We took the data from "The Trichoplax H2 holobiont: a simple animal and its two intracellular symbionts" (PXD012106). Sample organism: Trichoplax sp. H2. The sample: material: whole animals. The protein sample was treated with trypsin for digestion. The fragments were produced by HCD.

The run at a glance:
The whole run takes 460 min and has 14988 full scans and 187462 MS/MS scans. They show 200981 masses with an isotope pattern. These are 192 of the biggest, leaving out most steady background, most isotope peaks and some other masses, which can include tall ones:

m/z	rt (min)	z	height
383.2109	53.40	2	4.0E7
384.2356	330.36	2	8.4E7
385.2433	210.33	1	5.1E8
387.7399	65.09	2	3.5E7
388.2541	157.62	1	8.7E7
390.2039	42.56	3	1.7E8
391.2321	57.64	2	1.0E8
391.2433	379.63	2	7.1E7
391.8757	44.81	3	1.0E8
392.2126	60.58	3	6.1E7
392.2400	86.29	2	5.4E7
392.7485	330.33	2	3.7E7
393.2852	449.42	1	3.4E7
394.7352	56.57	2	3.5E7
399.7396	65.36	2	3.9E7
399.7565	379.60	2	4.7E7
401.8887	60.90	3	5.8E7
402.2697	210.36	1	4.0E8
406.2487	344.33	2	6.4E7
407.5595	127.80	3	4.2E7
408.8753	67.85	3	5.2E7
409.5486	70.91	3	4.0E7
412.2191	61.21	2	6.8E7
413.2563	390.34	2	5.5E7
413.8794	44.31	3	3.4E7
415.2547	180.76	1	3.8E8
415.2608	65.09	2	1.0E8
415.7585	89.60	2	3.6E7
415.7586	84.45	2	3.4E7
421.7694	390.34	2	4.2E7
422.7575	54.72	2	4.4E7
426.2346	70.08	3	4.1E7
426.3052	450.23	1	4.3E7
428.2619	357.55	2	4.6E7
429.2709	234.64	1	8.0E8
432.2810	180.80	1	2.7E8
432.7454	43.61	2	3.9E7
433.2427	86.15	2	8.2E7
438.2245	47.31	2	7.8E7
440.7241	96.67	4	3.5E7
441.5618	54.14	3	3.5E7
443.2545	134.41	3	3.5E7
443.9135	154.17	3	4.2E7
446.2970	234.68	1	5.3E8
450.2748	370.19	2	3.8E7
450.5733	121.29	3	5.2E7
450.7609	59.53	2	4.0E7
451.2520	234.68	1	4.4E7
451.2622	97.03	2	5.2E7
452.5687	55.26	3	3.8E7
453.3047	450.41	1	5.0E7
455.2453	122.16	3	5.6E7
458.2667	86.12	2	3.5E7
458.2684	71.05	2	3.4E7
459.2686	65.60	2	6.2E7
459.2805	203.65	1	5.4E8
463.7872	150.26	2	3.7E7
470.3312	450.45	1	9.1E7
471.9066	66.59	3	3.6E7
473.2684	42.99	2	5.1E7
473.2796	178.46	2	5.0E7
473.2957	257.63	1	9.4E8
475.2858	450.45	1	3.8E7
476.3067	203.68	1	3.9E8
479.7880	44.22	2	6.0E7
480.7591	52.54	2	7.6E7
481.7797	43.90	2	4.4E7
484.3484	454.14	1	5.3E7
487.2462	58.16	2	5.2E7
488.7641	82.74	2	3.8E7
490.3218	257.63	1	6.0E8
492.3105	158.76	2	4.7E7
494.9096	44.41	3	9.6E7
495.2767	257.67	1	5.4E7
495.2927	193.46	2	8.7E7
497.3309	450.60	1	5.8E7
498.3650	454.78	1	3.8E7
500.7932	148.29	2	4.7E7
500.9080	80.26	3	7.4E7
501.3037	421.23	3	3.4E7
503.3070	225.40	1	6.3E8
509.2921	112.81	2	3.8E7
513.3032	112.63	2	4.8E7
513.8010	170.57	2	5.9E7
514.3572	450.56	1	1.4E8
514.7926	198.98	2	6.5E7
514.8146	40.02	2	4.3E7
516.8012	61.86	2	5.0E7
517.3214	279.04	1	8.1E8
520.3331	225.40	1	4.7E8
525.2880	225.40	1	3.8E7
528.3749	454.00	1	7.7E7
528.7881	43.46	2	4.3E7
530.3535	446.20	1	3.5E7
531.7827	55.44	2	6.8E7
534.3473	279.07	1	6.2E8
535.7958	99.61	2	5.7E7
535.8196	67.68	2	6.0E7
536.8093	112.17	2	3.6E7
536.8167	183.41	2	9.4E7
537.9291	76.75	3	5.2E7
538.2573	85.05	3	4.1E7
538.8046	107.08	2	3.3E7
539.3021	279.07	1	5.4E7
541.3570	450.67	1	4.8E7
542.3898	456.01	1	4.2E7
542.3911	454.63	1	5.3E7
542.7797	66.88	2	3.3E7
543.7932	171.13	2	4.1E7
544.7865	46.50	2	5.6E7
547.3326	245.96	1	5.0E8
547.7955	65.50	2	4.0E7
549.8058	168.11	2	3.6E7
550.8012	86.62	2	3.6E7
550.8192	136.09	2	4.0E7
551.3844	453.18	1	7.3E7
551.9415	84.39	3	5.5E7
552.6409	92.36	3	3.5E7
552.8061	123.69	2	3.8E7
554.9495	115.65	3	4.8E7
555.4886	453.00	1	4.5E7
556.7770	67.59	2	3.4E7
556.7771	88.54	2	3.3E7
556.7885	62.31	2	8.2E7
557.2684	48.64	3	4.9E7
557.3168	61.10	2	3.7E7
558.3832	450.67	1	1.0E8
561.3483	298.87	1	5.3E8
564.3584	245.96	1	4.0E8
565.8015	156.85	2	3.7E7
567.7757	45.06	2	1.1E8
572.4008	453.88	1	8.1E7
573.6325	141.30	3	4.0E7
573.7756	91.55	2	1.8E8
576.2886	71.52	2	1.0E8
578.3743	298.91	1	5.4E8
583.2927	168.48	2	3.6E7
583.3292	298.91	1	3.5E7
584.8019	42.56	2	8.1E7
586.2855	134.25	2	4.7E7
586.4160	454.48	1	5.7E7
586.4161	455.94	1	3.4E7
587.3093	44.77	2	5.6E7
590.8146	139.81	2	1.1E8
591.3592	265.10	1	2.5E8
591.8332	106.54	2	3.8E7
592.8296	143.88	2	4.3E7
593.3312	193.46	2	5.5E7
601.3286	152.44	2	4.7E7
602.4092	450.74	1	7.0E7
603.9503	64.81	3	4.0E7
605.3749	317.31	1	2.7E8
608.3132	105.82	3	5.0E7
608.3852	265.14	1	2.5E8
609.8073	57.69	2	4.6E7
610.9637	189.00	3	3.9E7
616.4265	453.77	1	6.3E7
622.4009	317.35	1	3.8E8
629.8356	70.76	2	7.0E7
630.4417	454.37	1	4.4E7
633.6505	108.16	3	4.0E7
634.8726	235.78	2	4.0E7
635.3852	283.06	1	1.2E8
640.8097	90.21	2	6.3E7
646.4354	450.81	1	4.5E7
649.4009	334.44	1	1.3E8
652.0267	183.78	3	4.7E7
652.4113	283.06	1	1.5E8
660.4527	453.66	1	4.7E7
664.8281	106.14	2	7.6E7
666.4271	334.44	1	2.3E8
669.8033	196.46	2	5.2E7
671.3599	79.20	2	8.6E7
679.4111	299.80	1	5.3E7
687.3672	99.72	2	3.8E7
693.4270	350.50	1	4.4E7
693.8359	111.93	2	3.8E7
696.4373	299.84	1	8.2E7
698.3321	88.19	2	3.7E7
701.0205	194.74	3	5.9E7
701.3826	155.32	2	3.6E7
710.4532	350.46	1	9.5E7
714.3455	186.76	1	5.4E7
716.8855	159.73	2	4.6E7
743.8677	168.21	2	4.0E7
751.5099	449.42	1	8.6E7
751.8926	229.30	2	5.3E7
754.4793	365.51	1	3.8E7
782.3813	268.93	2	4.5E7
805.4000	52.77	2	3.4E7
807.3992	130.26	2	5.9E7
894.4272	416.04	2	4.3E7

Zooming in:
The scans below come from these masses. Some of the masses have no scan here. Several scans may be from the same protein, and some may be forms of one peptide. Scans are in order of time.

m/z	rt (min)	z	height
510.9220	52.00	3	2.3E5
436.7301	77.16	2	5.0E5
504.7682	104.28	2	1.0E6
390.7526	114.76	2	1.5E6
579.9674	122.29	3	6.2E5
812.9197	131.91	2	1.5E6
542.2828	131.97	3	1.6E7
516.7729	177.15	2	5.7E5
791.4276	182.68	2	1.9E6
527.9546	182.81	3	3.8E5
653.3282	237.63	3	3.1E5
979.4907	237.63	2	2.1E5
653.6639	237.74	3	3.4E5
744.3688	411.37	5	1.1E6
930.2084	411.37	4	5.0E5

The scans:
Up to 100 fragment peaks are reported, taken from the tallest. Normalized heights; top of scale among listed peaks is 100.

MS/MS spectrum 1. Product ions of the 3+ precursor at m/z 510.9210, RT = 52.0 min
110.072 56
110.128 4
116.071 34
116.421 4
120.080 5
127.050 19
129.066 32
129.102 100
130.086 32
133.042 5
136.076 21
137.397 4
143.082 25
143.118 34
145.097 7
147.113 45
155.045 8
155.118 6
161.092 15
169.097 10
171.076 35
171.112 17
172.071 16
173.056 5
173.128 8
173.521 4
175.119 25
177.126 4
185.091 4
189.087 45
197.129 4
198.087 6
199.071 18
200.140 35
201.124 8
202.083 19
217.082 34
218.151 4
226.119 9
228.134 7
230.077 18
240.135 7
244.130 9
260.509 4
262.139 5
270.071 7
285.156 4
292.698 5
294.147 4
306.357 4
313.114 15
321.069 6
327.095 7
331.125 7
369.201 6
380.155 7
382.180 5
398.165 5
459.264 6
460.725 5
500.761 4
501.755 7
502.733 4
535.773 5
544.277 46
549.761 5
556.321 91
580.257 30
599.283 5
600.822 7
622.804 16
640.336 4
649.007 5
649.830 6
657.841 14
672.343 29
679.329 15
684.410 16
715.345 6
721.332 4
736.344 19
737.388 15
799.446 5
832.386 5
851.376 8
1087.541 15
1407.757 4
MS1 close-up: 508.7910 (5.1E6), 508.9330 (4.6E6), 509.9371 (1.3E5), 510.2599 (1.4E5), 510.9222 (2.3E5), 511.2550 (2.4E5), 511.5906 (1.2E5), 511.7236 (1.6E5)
Peaks accounted for: y1 +R = 175.12, y4 +GNL = 459.26, y5 +P = 556.32, y6 +K = 684.41, y7 +D = 799.45, y9++ +NS = 500.76, y10 +S = 1087.54, y10++ = 544.28, y11++ +I = 600.82, y12++ +N = 657.84, y13++ +D = 715.35, b2 +TD = 217.08, b3 +N = 331.13, b2-H2O = 199.07, b3-H2O = 313.11, a2 = 189.09, internal GNL = 285.16
Proposed sequence: TDNISNSDKPGNLR
Confidence in the match: 0.99
Protein: Caspase family p20 domain-containing protein (TRIADDRAFT_30262, B3S772, Trichoplax adhaerens)

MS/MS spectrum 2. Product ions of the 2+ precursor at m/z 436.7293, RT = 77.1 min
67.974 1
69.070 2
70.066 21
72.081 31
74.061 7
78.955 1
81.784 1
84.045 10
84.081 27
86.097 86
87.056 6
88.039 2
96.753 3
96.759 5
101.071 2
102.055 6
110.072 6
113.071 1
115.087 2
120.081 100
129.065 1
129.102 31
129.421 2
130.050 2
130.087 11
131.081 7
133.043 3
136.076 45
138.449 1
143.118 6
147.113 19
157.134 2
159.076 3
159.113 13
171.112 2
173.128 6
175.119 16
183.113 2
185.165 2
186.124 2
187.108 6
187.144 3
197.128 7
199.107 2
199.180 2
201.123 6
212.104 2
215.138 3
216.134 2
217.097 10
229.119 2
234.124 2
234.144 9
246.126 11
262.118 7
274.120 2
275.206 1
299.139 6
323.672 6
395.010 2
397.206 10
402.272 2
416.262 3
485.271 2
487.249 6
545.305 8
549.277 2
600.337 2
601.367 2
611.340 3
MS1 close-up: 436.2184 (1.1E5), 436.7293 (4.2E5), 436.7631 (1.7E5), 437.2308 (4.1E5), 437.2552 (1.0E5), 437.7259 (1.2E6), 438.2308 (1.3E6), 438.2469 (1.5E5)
Peaks accounted for: nothing assigned
Proposed sequence: none found

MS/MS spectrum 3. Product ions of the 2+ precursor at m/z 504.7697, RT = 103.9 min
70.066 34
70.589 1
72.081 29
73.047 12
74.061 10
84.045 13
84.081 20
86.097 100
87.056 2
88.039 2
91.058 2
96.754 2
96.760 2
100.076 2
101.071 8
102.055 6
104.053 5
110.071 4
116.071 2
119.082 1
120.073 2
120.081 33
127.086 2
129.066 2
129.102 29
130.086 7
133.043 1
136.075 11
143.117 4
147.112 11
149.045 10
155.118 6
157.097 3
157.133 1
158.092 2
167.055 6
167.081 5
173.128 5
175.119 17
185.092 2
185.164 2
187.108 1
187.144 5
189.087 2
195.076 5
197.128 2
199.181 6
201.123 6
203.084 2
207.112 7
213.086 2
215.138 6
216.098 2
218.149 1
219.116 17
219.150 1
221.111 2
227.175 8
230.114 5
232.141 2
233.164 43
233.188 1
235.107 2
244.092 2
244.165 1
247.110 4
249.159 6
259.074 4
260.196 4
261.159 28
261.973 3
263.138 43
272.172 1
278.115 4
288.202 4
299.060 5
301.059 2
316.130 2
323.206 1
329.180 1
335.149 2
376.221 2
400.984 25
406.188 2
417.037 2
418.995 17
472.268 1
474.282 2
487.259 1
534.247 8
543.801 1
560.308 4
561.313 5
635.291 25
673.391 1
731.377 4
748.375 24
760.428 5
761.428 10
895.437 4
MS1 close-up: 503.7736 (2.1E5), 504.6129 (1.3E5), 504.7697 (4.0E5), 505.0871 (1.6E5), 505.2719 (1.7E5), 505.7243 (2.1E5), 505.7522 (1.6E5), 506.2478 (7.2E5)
Peaks accounted for: y1 +R = 175.12, y2 +C[Carbamidomethyl] = 335.15, y3 +A = 406.19, y4 +Q = 534.25, y5 +T = 635.29, y6 +I = 748.38, y7 +F = 895.44, b2 +IF = 261.16, y1-NH3 = 158.09, a2 = 233.16, Imm-T = 74.06, Imm-Q-NH3 = 84.05, Imm-L/I = 86.10, Imm-Q = 101.07, Imm-F = 120.08, Imm-C(cam) = 133.04
Proposed sequence: IFITQAC[Carbamidomethyl]R
Confidence in the match: 0.99
Protein: Caspase family p20 domain-containing protein (TRIADDRAFT_30262, B3S772, Trichoplax adhaerens)

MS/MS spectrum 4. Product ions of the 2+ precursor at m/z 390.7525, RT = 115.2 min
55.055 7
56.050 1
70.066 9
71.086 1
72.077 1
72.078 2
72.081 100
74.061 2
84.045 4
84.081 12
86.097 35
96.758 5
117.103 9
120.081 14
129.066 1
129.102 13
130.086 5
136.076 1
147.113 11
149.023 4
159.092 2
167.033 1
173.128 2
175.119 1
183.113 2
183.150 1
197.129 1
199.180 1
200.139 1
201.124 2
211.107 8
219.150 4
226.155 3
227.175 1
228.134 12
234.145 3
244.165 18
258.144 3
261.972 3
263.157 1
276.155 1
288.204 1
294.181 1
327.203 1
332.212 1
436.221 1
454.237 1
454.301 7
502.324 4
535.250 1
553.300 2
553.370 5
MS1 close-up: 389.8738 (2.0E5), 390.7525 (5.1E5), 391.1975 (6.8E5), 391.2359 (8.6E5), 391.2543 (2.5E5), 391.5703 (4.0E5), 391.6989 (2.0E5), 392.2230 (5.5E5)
Peaks accounted for: y1 +K = 147.11, y2 +P = 244.17, y4 +PL = 454.30, y5 +V = 553.37, b2 +VQ = 228.13, b3 +V = 327.20, y1-H2O = 129.10, y1-NH3 = 130.09, y2-H2O = 226.16, b2-NH3 = 211.11, a2 = 200.14, internal VP = 197.13, Imm-P = 70.07, Imm-V = 72.08, Imm-Q-NH3 = 84.05, Imm-K-NH3 = 84.08, Imm-L/I = 86.10
Proposed sequence: VQVPLPK
Confidence in the match: 0.80
Other candidates: other (prob. 0.20)
Protein: Methylcrotonoyl-CoA carboxylase subunit alpha, mitochondrial (TRIADDRAFT_18834, B3RIZ4, Trichoplax adhaerens), if the peptide is right

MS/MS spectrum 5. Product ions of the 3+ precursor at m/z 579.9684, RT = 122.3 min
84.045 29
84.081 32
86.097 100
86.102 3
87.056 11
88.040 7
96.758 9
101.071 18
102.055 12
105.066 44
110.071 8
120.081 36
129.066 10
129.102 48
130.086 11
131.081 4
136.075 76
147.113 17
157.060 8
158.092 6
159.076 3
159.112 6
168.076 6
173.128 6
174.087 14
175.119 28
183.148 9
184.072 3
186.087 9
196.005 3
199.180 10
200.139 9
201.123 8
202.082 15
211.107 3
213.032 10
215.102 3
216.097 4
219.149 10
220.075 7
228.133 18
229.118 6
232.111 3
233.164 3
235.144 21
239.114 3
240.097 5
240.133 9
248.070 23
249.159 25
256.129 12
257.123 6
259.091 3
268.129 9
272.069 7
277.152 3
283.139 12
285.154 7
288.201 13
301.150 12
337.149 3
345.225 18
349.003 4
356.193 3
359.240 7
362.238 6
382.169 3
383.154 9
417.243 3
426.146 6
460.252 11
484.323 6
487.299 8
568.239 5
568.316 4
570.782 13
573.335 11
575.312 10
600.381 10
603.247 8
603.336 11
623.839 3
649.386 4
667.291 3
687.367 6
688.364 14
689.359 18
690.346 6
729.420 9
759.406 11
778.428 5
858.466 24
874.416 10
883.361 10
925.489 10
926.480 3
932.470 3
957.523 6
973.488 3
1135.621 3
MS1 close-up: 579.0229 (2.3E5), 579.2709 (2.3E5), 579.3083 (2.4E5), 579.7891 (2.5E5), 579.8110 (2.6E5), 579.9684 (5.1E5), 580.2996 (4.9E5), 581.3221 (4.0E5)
Peaks accounted for: y1 +K = 147.11, y3 +SK = 362.24, y6 +SSL = 649.39, y7 +E = 778.43, y8 +F = 925.49, y10 +PL = 1135.62, y10++ = 568.32, b2 +SC[Carbamidomethyl] = 248.07, b5 +VQQ = 603.25, y1-H2O = 129.10, y1-NH3 = 130.09, y11-NH3++ = 623.84, y12-H2O++ = 687.37, a2 = 220.08, internal VQQ = 356.19, Imm-E-H2O = 84.05, Imm-K-NH3 = 84.08, Imm-L/I = 86.10, Imm-Q = 101.07, Imm-E = 102.06, Imm-F = 120.08
Proposed sequence: SC[Carbamidomethyl]VQQPLFESSLSKK
Confidence in the match: 0.99
Protein: Caspase family p20 domain-containing protein (TRIADDRAFT_30262, B3S772, Trichoplax adhaerens)

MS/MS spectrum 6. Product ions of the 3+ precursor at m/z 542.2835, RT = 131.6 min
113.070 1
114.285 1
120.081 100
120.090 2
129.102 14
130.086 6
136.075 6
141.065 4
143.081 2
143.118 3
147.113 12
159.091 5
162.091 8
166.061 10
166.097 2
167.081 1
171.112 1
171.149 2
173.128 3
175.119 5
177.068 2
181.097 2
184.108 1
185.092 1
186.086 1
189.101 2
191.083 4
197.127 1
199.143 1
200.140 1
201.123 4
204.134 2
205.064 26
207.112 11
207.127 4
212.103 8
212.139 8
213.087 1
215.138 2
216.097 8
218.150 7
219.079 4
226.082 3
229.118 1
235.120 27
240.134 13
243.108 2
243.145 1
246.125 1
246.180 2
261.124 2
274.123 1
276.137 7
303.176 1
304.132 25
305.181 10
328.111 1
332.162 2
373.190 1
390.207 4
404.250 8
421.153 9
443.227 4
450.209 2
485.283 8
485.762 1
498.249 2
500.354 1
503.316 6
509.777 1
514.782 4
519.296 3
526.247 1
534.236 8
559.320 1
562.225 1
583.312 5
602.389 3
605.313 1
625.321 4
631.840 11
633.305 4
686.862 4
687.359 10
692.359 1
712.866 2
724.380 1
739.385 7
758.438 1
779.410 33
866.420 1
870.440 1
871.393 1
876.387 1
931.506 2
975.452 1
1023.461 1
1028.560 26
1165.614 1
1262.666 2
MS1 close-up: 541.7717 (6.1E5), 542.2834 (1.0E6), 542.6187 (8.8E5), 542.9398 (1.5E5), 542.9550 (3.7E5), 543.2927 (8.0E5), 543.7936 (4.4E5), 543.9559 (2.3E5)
Peaks accounted for: y1 +K = 147.11, y2 +A = 218.15, y3 +S = 305.18, y4 +V = 404.25, y5 +V = 503.32, y6 +V = 602.39, y9 +DDV = 931.51, y10 +P = 1028.56, y10++ = 514.78, y11 +H = 1165.61, y11++ = 583.31, y12 +P = 1262.67, y12++ = 631.84, y14++ +SQ = 739.39, b9 = 1023.46, y1-H2O = 129.10, y1-NH3 = 130.09, y2-H2O = 200.14, y2-NH3 = 201.12, y13-H2O++ = 686.86, y13-NH3++ = 687.36, a2 = 207.11, internal VV-CO = 171.15, internal PD-CO = 185.09, internal VV = 199.14, internal PD = 213.09, internal SQ = 216.10, internal PH = 235.12, internal PDD = 328.11, internal SQPH = 450.21, internal PDDVV = 526.25, internal PHPDD = 562.23, internal PDDVVV = 625.32, Imm-F = 120.08
Proposed sequence: FSQPHPDDVVVVSAK
Confidence in the match: 0.99
Protein: Uncharacterized protein (TRIADDRAFT_37427, B3RT97, Trichoplax adhaerens)

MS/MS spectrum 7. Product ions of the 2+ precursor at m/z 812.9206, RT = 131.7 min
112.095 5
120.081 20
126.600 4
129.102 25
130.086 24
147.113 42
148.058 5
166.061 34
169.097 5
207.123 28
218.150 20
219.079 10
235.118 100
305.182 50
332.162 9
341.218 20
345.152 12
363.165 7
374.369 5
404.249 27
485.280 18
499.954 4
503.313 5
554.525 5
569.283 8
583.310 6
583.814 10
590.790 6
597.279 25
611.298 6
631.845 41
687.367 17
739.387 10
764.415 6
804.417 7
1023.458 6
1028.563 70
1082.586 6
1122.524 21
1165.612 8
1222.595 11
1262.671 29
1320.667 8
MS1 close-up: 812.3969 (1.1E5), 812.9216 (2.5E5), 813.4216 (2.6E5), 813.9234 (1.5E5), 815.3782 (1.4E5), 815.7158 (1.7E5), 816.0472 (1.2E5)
The same neutral mass as scan 6, in a different charge state and at about the same time. Shared peaks include that scan's y4, y5, y10, y11, y11++, y12, y12++ and y14++.
Peaks accounted for: y1 +K = 147.11, y2 +A = 218.15, y3 +S = 305.18, y4 +V = 404.25, y5 +V = 503.31, y10 = 1028.56, y11 +H = 1165.61, y11++ = 583.31, y12 +P = 1262.67, y12++ = 631.85, y14++ +SQ = 739.39, b3 +FSQ = 363.17, b5 +PH = 597.28, b9 = 1023.46, b10 +V = 1122.52, b11++ +V = 611.30, b12 +V = 1320.67, y1-H2O = 129.10, y1-NH3 = 130.09, y13-NH3++ = 687.37, b3-H2O = 345.15, a5 = 569.28, parent-NH3++ = 804.42, internal PH-CO = 207.12, internal PH = 235.12, Imm-F = 120.08
Proposed sequence: FSQPHPDDVVVVSAK
Confidence in the match: 0.99
Protein: Uncharacterized protein (TRIADDRAFT_37427, B3RT97, Trichoplax adhaerens)

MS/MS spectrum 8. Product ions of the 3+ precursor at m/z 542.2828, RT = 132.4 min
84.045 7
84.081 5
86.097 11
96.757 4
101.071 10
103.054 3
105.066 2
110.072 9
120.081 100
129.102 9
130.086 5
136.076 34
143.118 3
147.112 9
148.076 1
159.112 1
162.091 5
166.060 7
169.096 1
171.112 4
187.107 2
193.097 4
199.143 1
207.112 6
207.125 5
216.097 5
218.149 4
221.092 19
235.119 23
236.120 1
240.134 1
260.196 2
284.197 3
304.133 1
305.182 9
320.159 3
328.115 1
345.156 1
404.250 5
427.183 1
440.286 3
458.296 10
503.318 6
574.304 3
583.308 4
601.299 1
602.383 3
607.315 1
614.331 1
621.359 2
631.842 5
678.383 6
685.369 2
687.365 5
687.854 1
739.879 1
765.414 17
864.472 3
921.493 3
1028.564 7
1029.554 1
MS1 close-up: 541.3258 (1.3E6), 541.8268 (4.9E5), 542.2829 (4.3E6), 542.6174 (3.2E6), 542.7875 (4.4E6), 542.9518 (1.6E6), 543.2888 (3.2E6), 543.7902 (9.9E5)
The same neutral mass as scan 7, at another charge. Recurring here: that scan's y1, y2, y3, y4, y5, y10, y11++ and y12++.
Peaks accounted for: y1 +K = 147.11, y2 +A = 218.15, y3 +S = 305.18, y4 +V = 404.25, y5 +V = 503.32, y6 +V = 602.38, y10 = 1028.56, y11++ +H = 583.31, y12++ +P = 631.84, b14++ = 739.88, y1-H2O = 129.10, y1-NH3 = 130.09, y11-H2O++ = 574.30, y13-NH3++ = 687.37, b3-H2O = 345.16, a2 = 207.11, internal VS-CO = 159.11, internal VS-H2O = 169.10, internal VS = 187.11, internal VV = 199.14, internal PH-CO = 207.13, internal SQ = 216.10, internal PH = 235.12, internal PDD = 328.12, internal PDDV = 427.18, Imm-Q-NH3 = 84.05, Imm-K-NH3 = 84.08, Imm-Q = 101.07, Imm-H = 110.07, Imm-F = 120.08
Proposed sequence: FSQPHPDDVVVVSAK
Confidence in the match: 0.99
Protein: Uncharacterized protein (TRIADDRAFT_37427, B3RT97, Trichoplax adhaerens)
Apparently also in the isolation window: YGVSGYPTLK (2+), giving b2 = 221.09, y2 = 260.20, b3 = 320.16, y4 = 458.30, y5 = 621.36, y6 = 678.38, y7 = 765.41

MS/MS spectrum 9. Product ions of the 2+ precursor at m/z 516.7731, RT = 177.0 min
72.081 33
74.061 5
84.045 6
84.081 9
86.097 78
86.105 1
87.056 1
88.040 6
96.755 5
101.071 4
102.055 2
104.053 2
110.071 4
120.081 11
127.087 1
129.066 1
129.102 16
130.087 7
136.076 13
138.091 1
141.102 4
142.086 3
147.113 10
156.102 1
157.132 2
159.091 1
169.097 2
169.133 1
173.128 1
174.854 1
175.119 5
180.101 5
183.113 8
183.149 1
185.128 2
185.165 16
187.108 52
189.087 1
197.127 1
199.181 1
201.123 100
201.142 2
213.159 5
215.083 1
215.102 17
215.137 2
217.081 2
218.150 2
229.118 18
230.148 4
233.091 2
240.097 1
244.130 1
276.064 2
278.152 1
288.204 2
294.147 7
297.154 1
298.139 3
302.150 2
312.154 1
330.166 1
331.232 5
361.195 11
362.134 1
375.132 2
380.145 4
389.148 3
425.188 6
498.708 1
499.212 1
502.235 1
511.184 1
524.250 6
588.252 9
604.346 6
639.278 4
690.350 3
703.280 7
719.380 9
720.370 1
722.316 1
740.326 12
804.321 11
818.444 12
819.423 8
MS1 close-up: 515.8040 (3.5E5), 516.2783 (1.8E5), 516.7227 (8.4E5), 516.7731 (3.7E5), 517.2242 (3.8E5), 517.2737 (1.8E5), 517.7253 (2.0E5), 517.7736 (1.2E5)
Peaks accounted for: y1 +K = 147.11, y2 +A = 218.15, y3 +I = 331.23, y5 +C[Carbamidomethyl]I = 604.35, y6 +D = 719.38, y7 +V = 818.44, b2 +DV = 215.10, y1-H2O = 129.10, y1-NH3 = 130.09, y2-NH3 = 201.12, a1 = 88.04, a2 = 187.11, internal IA-CO = 157.13, internal IA = 185.13, internal DC[Carbamidomethyl] = 276.06, internal VDC[Carbamidomethyl] = 375.13, internal DC[Carbamidomethyl]I = 389.15, internal DC[Carbamidomethyl]II = 502.24, Imm-V = 72.08, Imm-K-NH3 = 84.08, Imm-L/I = 86.10
Proposed sequence: DVVDC[Carbamidomethyl]IIAK
Confidence in the match: 0.99
Protein: Caspase family p20 domain-containing protein (TRIADDRAFT_30262, B3S772, Trichoplax adhaerens)
Apparently also in the isolation window: DLTDYMM[Oxidation]K (2+), giving b2 = 229.12, y2 = 294.15, b3 = 330.17, y3 = 425.19, y4 = 588.25, y5 = 703.28, y6 = 804.32

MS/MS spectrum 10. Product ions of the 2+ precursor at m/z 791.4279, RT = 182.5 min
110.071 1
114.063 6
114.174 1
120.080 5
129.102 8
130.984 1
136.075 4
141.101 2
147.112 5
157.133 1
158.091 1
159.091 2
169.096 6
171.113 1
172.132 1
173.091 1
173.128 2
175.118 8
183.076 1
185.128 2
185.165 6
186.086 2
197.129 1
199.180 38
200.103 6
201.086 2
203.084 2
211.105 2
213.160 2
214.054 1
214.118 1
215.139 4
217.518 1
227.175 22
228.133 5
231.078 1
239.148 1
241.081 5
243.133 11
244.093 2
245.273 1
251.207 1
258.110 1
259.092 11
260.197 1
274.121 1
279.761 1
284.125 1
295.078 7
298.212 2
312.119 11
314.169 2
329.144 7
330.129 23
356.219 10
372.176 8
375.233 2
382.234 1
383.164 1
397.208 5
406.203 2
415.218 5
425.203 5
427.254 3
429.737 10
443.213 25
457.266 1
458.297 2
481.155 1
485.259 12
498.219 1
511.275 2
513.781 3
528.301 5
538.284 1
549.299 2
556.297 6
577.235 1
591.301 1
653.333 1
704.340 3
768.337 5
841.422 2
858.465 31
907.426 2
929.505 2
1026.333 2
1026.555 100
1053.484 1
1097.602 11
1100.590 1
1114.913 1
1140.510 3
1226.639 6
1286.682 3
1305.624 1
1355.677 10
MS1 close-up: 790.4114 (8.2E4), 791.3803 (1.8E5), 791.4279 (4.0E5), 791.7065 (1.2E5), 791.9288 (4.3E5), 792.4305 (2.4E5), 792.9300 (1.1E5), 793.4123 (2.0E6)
Peaks accounted for: y1 +R = 175.12, y3 +SI = 375.23, y5 +SE = 591.30, y8 +PGL = 858.47, y8++ = 429.74, y9 +A = 929.51, y10 +P = 1026.56, y10++ = 513.78, y11 +A = 1097.60, y11++ = 549.30, y12 +E = 1226.64, y13 +E = 1355.68, b2 +II = 227.18, b3 +E = 356.22, b4 +E = 485.26, b5 +A = 556.30, y1-NH3 = 158.09, b5-H2O = 538.28, a2 = 199.18, a4 = 457.27, a5 = 528.30, internal AP-CO = 141.10, internal AP = 169.10, internal GL = 171.11, internal EA-CO = 173.09, internal EA-H2O = 183.08, internal EA = 201.09, internal IE-CO = 215.14, internal EE-H2O = 241.08, internal IE = 243.13, internal EE = 259.09, internal EEA-H2O = 312.12, internal EEA = 330.13, internal IEE = 372.18, internal IEEA = 443.21
Proposed sequence: IIEEAPAPGLSESIR
Confidence in the match: 0.99
Protein: Methylcrotonoyl-CoA carboxylase subunit alpha, mitochondrial (TRIADDRAFT_18834, B3RIZ4, Trichoplax adhaerens)

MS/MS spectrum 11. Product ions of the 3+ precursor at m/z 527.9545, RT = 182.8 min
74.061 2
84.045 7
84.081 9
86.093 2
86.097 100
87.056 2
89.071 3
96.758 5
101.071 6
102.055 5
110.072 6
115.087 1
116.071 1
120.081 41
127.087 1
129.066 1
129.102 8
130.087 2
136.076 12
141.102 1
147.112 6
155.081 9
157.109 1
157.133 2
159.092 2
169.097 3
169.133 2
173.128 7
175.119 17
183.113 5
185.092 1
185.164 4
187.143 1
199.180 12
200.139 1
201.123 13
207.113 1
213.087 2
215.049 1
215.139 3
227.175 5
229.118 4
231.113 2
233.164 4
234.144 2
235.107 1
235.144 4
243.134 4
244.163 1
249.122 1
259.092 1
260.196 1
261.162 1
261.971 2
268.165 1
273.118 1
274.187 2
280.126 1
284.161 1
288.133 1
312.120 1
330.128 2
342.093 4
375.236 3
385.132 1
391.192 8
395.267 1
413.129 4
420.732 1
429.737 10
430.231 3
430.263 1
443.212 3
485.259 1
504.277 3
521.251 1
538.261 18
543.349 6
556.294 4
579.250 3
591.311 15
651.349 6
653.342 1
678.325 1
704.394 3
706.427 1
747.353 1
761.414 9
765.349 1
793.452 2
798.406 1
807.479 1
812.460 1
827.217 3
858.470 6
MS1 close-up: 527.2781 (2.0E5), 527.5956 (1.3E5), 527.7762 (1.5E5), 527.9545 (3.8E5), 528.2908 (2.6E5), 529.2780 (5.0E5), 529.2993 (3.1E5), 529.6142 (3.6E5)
The same neutral mass as scan 10, at another charge and at about the same time. The peaks in common include scan 10's b2, b4, b5, y1, y3, y5, y8 and y8++.
Peaks accounted for: y1 +R = 175.12, y3 +SI = 375.24, y4 +E = 504.28, y5 +S = 591.31, y6 +L = 704.39, y7 +G = 761.41, y8 +P = 858.47, y8++ = 429.74, b2 +II = 227.18, b4 +EE = 485.26, b5 +A = 556.29, b6 +P = 653.34, y1-H2O = 157.11, y8-H2O++ = 420.73, a2 = 199.18, internal PGL = 268.17, internal EEA-H2O = 312.12, internal EEA = 330.13, internal IEEA = 443.21, Imm-E-H2O = 84.05, Imm-L/I = 86.10, Imm-E = 102.06
Proposed sequence: IIEEAPAPGLSESIR
Confidence in the match: 0.99
Protein: Methylcrotonoyl-CoA carboxylase subunit alpha, mitochondrial (TRIADDRAFT_18834, B3RIZ4, Trichoplax adhaerens)

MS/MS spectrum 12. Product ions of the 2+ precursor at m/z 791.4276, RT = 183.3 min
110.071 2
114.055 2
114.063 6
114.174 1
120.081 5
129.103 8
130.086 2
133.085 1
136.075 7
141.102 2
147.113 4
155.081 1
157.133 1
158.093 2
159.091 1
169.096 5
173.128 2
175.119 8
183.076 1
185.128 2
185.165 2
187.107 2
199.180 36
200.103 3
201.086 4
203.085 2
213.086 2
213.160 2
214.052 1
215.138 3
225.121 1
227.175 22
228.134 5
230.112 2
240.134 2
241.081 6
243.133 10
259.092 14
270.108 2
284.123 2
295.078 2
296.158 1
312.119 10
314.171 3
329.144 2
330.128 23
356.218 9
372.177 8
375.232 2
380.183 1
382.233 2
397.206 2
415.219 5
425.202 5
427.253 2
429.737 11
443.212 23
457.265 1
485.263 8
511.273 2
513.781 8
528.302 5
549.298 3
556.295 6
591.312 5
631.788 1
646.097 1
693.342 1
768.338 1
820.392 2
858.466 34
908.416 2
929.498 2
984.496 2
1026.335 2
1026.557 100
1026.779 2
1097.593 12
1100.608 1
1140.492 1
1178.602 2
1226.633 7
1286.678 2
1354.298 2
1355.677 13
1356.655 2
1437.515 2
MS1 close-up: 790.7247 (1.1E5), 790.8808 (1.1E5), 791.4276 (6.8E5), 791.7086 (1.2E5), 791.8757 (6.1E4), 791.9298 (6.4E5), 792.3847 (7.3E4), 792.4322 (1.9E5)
The same precursor as scan 10. Shared peaks include scan 10's y8++, y9, y10, y10++, y11, y11++, y12 and y13.
Peaks accounted for: y1 +R = 175.12, y3 +SI = 375.23, y5 +SE = 591.31, y8 +PGL = 858.47, y8++ = 429.74, y9 +A = 929.50, y10 +P = 1026.56, y10++ = 513.78, y11 +A = 1097.59, y11++ = 549.30, y12 +E = 1226.63, y13 +E = 1355.68, b2 +II = 227.18, b3 +E = 356.22, b4 +E = 485.26, b5 +A = 556.30, y1-NH3 = 158.09, a2 = 199.18, a4 = 457.27, a5 = 528.30, internal AP-CO = 141.10, internal PG = 155.08, internal AP = 169.10, internal EA-H2O = 183.08, internal EA = 201.09, internal IE-CO = 215.14, internal IE-H2O = 225.12, internal APA = 240.13, internal EE-H2O = 241.08, internal IE = 243.13, internal EE = 259.09, internal EEA-H2O = 312.12, internal EEA = 330.13, internal IEE = 372.18, internal IEEA = 443.21
Proposed sequence: IIEEAPAPGLSESIR
Confidence in the match: 0.99
Protein: Methylcrotonoyl-CoA carboxylase subunit alpha, mitochondrial (TRIADDRAFT_18834, B3RIZ4, Trichoplax adhaerens)

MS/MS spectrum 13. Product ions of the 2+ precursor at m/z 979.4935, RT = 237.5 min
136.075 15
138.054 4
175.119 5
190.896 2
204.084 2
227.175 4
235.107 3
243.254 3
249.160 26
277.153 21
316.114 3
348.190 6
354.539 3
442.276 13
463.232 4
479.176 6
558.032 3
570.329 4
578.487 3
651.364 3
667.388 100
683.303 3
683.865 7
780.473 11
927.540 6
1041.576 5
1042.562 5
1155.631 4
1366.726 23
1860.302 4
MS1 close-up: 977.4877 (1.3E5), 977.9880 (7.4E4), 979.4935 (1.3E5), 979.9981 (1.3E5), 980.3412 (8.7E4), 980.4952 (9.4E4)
Peaks accounted for: y1 +R = 175.12, y4 +GPL = 442.28, y6 +GA = 570.33, y7 +P = 667.39, y8 +L = 780.47, y9 +F = 927.54, y10 +N = 1041.58, y11 +N = 1155.63, y13 +PN = 1366.73, y13++ = 683.87, b2 +IY = 277.15, b3 +A = 348.19, a2 = 249.16, internal YA = 235.11, internal AED = 316.11, internal YAED = 479.18, Imm-Y = 136.08
Proposed sequence: IYAEDPNNNFLPGAGPLR
Confidence in the match: 0.99
Protein: Methylcrotonoyl-CoA carboxylase subunit alpha, mitochondrial (TRIADDRAFT_18834, B3RIZ4, Trichoplax adhaerens)

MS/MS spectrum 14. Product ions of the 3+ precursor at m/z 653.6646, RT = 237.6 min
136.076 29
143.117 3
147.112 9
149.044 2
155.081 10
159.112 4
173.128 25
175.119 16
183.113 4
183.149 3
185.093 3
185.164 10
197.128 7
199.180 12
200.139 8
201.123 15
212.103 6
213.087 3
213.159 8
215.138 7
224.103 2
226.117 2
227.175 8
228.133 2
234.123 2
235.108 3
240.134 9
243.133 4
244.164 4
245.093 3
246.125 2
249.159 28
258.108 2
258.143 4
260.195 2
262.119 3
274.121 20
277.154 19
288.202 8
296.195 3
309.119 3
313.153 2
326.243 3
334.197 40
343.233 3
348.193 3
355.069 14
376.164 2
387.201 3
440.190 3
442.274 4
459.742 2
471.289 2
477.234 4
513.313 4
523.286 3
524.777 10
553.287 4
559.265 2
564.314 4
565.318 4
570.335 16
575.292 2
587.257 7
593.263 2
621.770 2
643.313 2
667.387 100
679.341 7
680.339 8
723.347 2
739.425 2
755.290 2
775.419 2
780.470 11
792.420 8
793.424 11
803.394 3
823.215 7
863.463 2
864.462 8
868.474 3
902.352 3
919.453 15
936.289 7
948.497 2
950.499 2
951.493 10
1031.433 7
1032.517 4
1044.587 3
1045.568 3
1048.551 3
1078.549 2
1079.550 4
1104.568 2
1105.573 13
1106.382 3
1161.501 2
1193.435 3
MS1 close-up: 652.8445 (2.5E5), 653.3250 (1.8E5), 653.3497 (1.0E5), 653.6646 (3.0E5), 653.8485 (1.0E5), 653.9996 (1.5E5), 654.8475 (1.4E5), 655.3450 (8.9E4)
Peaks accounted for: y1 +R = 175.12, y2 +L = 288.20, y4 +GP = 442.27, y5 +A = 513.31, y6 +G = 570.34, y7 +P = 667.39, y7++ = 334.20, y8 +L = 780.47, b2 +IY = 277.15, b3 +A = 348.19, b4 +E = 477.23, b9 = 1031.43, a2 = 249.16, internal PGA = 226.12, internal NNF = 376.16, internal PNNN = 440.19, internal PNNNF = 587.26, Imm-Y = 136.08
Proposed sequence: IYAEDPNNNFLPGAGPLR with an M+1 precursor
Confidence in the match: 0.99
Protein: Methylcrotonoyl-CoA carboxylase subunit alpha, mitochondrial (TRIADDRAFT_18834, B3RIZ4, Trichoplax adhaerens)

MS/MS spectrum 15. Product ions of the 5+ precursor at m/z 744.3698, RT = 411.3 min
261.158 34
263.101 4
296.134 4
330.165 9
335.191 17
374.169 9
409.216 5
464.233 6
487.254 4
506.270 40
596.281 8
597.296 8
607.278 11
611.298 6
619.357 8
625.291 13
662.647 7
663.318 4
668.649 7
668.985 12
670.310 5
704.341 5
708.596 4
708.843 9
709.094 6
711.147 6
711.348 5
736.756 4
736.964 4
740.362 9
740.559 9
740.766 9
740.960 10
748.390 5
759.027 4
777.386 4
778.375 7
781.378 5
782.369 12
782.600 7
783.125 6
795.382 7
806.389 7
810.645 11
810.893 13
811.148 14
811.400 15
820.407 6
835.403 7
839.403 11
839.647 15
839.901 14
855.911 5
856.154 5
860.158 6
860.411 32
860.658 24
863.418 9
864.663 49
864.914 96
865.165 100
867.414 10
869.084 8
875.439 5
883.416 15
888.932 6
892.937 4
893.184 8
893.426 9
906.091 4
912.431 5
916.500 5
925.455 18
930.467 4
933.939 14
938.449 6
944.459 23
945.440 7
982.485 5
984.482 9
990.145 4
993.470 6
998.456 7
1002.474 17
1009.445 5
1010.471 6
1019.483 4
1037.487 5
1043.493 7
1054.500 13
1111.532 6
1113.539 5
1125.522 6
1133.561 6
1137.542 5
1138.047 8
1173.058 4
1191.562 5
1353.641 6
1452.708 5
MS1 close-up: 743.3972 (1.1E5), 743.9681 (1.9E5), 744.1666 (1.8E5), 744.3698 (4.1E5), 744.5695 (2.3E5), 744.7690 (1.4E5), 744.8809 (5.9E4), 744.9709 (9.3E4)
Peaks accounted for: y3 +STK = 335.19, y4 +E = 464.23, y5 +F = 611.30, y7 +SL = 811.40, y8 +N = 925.46, y9 +E = 1054.50, y10 +H = 1191.56, y10++ = 596.28, y13++ +IQE = 781.38, y15++ +GF = 883.42, y16++ +T = 933.94, y17++ +H = 1002.47, y17+++ = 668.65, y20++ +GNV = 1137.54, y21++ +A = 1173.06, y21+++ = 782.37, y23+++ +FI = 869.08, y25+++ +PE = 944.46, y26+++ +H = 990.15, b2 +FL = 261.16, b7 = 748.39, b9 +HP = 982.49, b10 +E = 1111.53, y9-NH3 = 1037.49, y17-H2O++ = 993.47, y18-NH3++ = 1043.49, b8-H2O = 867.41, parent-H2O^5 = 740.36, parent-NH3^5 = 740.56, internal ASH = 296.13, internal LTD = 330.17, internal PEF = 374.17, internal LASH = 409.22, internal PEFI = 487.25, y17+++ M+1 = 668.99, y20++ M+1 = 1138.05
Proposed sequence: FLTDLASHPEFIAGNVHTGFIQEHENSLFESTK with an M+2 precursor
Confidence in the match: 0.99
Protein: Methylcrotonoyl-CoA carboxylase subunit alpha, mitochondrial (TRIADDRAFT_18834, B3RIZ4, Trichoplax adhaerens)

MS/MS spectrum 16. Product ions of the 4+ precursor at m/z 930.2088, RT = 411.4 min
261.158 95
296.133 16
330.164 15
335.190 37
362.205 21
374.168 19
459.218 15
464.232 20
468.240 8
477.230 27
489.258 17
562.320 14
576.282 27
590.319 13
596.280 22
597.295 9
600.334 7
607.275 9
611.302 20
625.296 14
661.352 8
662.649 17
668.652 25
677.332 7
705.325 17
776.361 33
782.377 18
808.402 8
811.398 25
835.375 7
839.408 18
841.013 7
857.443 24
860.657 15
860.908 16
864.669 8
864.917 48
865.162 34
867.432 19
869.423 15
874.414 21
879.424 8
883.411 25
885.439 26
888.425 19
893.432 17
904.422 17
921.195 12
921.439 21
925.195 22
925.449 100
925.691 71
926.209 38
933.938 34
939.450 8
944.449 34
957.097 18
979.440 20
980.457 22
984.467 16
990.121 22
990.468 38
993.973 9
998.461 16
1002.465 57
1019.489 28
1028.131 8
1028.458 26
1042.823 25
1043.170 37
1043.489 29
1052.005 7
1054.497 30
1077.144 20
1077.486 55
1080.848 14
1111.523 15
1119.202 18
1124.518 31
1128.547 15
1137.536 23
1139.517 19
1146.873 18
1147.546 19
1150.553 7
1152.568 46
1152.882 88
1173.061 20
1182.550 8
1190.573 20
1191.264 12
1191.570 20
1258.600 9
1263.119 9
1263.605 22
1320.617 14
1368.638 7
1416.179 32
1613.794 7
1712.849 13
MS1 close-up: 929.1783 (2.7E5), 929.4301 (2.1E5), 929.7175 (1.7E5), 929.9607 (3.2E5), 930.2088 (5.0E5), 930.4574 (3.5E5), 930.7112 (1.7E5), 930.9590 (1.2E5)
Peaks accounted for: y3 +STK = 335.19, y4 +E = 464.23, y5 +F = 611.30, y8 +NSL = 925.45, y9 +E = 1054.50, y10 +H = 1191.57, y10++ = 596.28, y11 +E = 1320.62, y15++ = 883.41, y16++ +T = 933.94, y17++ +H = 1002.47, y17+++ = 668.65, y18++ +V = 1052.01, y20++ +GN = 1137.54, y21++ +A = 1173.06, y21+++ = 782.38, y25++ = 1416.18, y25+++ = 944.45, y26+++ +H = 990.12, y28+++ +AS = 1042.82, y31+++ +TDL = 1152.57, b2 +FL = 261.16, b3 +T = 362.21, b4 +D = 477.23, b5 +L = 590.32, b6 +A = 661.35, b8 +SH = 885.44, b10 +PE = 1111.52, b11 +F = 1258.60, b15 = 1613.79, b16 +V = 1712.85, b23++ = 1263.12, b32+++ = 1190.57, y15-H2O++ = 874.41, y17-NH3++ = 993.97, y18-NH3++ = 1043.49, y20-H2O++ = 1128.55, b4-H2O = 459.22, b8-H2O = 867.43, b12-H2O++ = 677.33, a5 = 562.32, a8 = 857.44, parent-H2O++++ = 925.20, internal ASH = 296.13, internal LTD = 330.16, internal PEF = 374.17
Proposed sequence: FLTDLASHPEFIAGNVHTGFIQEHENSLFESTK with an M+2 precursor
Confidence in the match: 0.99
Protein: Methylcrotonoyl-CoA carboxylase subunit alpha, mitochondrial (TRIADDRAFT_18834, B3RIZ4, Trichoplax adhaerens)

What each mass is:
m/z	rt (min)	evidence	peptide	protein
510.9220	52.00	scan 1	TDNISNSDKPGNLR	Caspase family p20 domain-containing protein (B3S772)
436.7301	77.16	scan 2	unknown	-
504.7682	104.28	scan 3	IFITQAC[Carbamidomethyl]R	Caspase family p20 domain-containing protein (B3S772)
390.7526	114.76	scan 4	VQVPLPK (uncertain)	Methylcrotonoyl-CoA carboxylase subunit alpha, mitochondrial (B3RIZ4), if the peptide is right
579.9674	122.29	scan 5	SC[Carbamidomethyl]VQQPLFESSLSKK	Caspase family p20 domain-containing protein (B3S772)
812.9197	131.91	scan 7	FSQPHPDDVVVVSAK	Uncharacterized protein (B3RT97)
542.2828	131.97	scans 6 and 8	FSQPHPDDVVVVSAK	Uncharacterized protein (B3RT97)
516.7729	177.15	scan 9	DVVDC[Carbamidomethyl]IIAK	Caspase family p20 domain-containing protein (B3S772)
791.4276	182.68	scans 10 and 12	IIEEAPAPGLSESIR	Methylcrotonoyl-CoA carboxylase subunit alpha, mitochondrial (B3RIZ4)
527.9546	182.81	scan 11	IIEEAPAPGLSESIR	Methylcrotonoyl-CoA carboxylase subunit alpha, mitochondrial (B3RIZ4)
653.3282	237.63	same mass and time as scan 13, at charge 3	IYAEDPNNNFLPGAGPLR	Methylcrotonoyl-CoA carboxylase subunit alpha, mitochondrial (B3RIZ4)
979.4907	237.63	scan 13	IYAEDPNNNFLPGAGPLR	Methylcrotonoyl-CoA carboxylase subunit alpha, mitochondrial (B3RIZ4)
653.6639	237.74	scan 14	IYAEDPNNNFLPGAGPLR with an M+1 precursor	Methylcrotonoyl-CoA carboxylase subunit alpha, mitochondrial (B3RIZ4)
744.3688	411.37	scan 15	FLTDLASHPEFIAGNVHTGFIQEHENSLFESTK with an M+2 precursor	Methylcrotonoyl-CoA carboxylase subunit alpha, mitochondrial (B3RIZ4)
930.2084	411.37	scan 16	FLTDLASHPEFIAGNVHTGFIQEHENSLFESTK with an M+2 precursor	Methylcrotonoyl-CoA carboxylase subunit alpha, mitochondrial (B3RIZ4)

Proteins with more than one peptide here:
- Scans 1, 3, 5 and 9: 4 peptides of Caspase family p20 domain-containing protein (TRIADDRAFT_30262, B3S772, Trichoplax adhaerens). These scans cover residues 32-40, 68-75, 95-108 and 175-189 of its 195 residues.
- Scans 10, 11, 12, 13, 14, 15 and 16: 3 peptides of Methylcrotonoyl-CoA carboxylase subunit alpha, mitochondrial (TRIADDRAFT_18834, B3RIZ4, Trichoplax adhaerens). These scans cover residues 261-275, 362-379 and 445-477 of its 703 residues. Scan 4 may belong here too.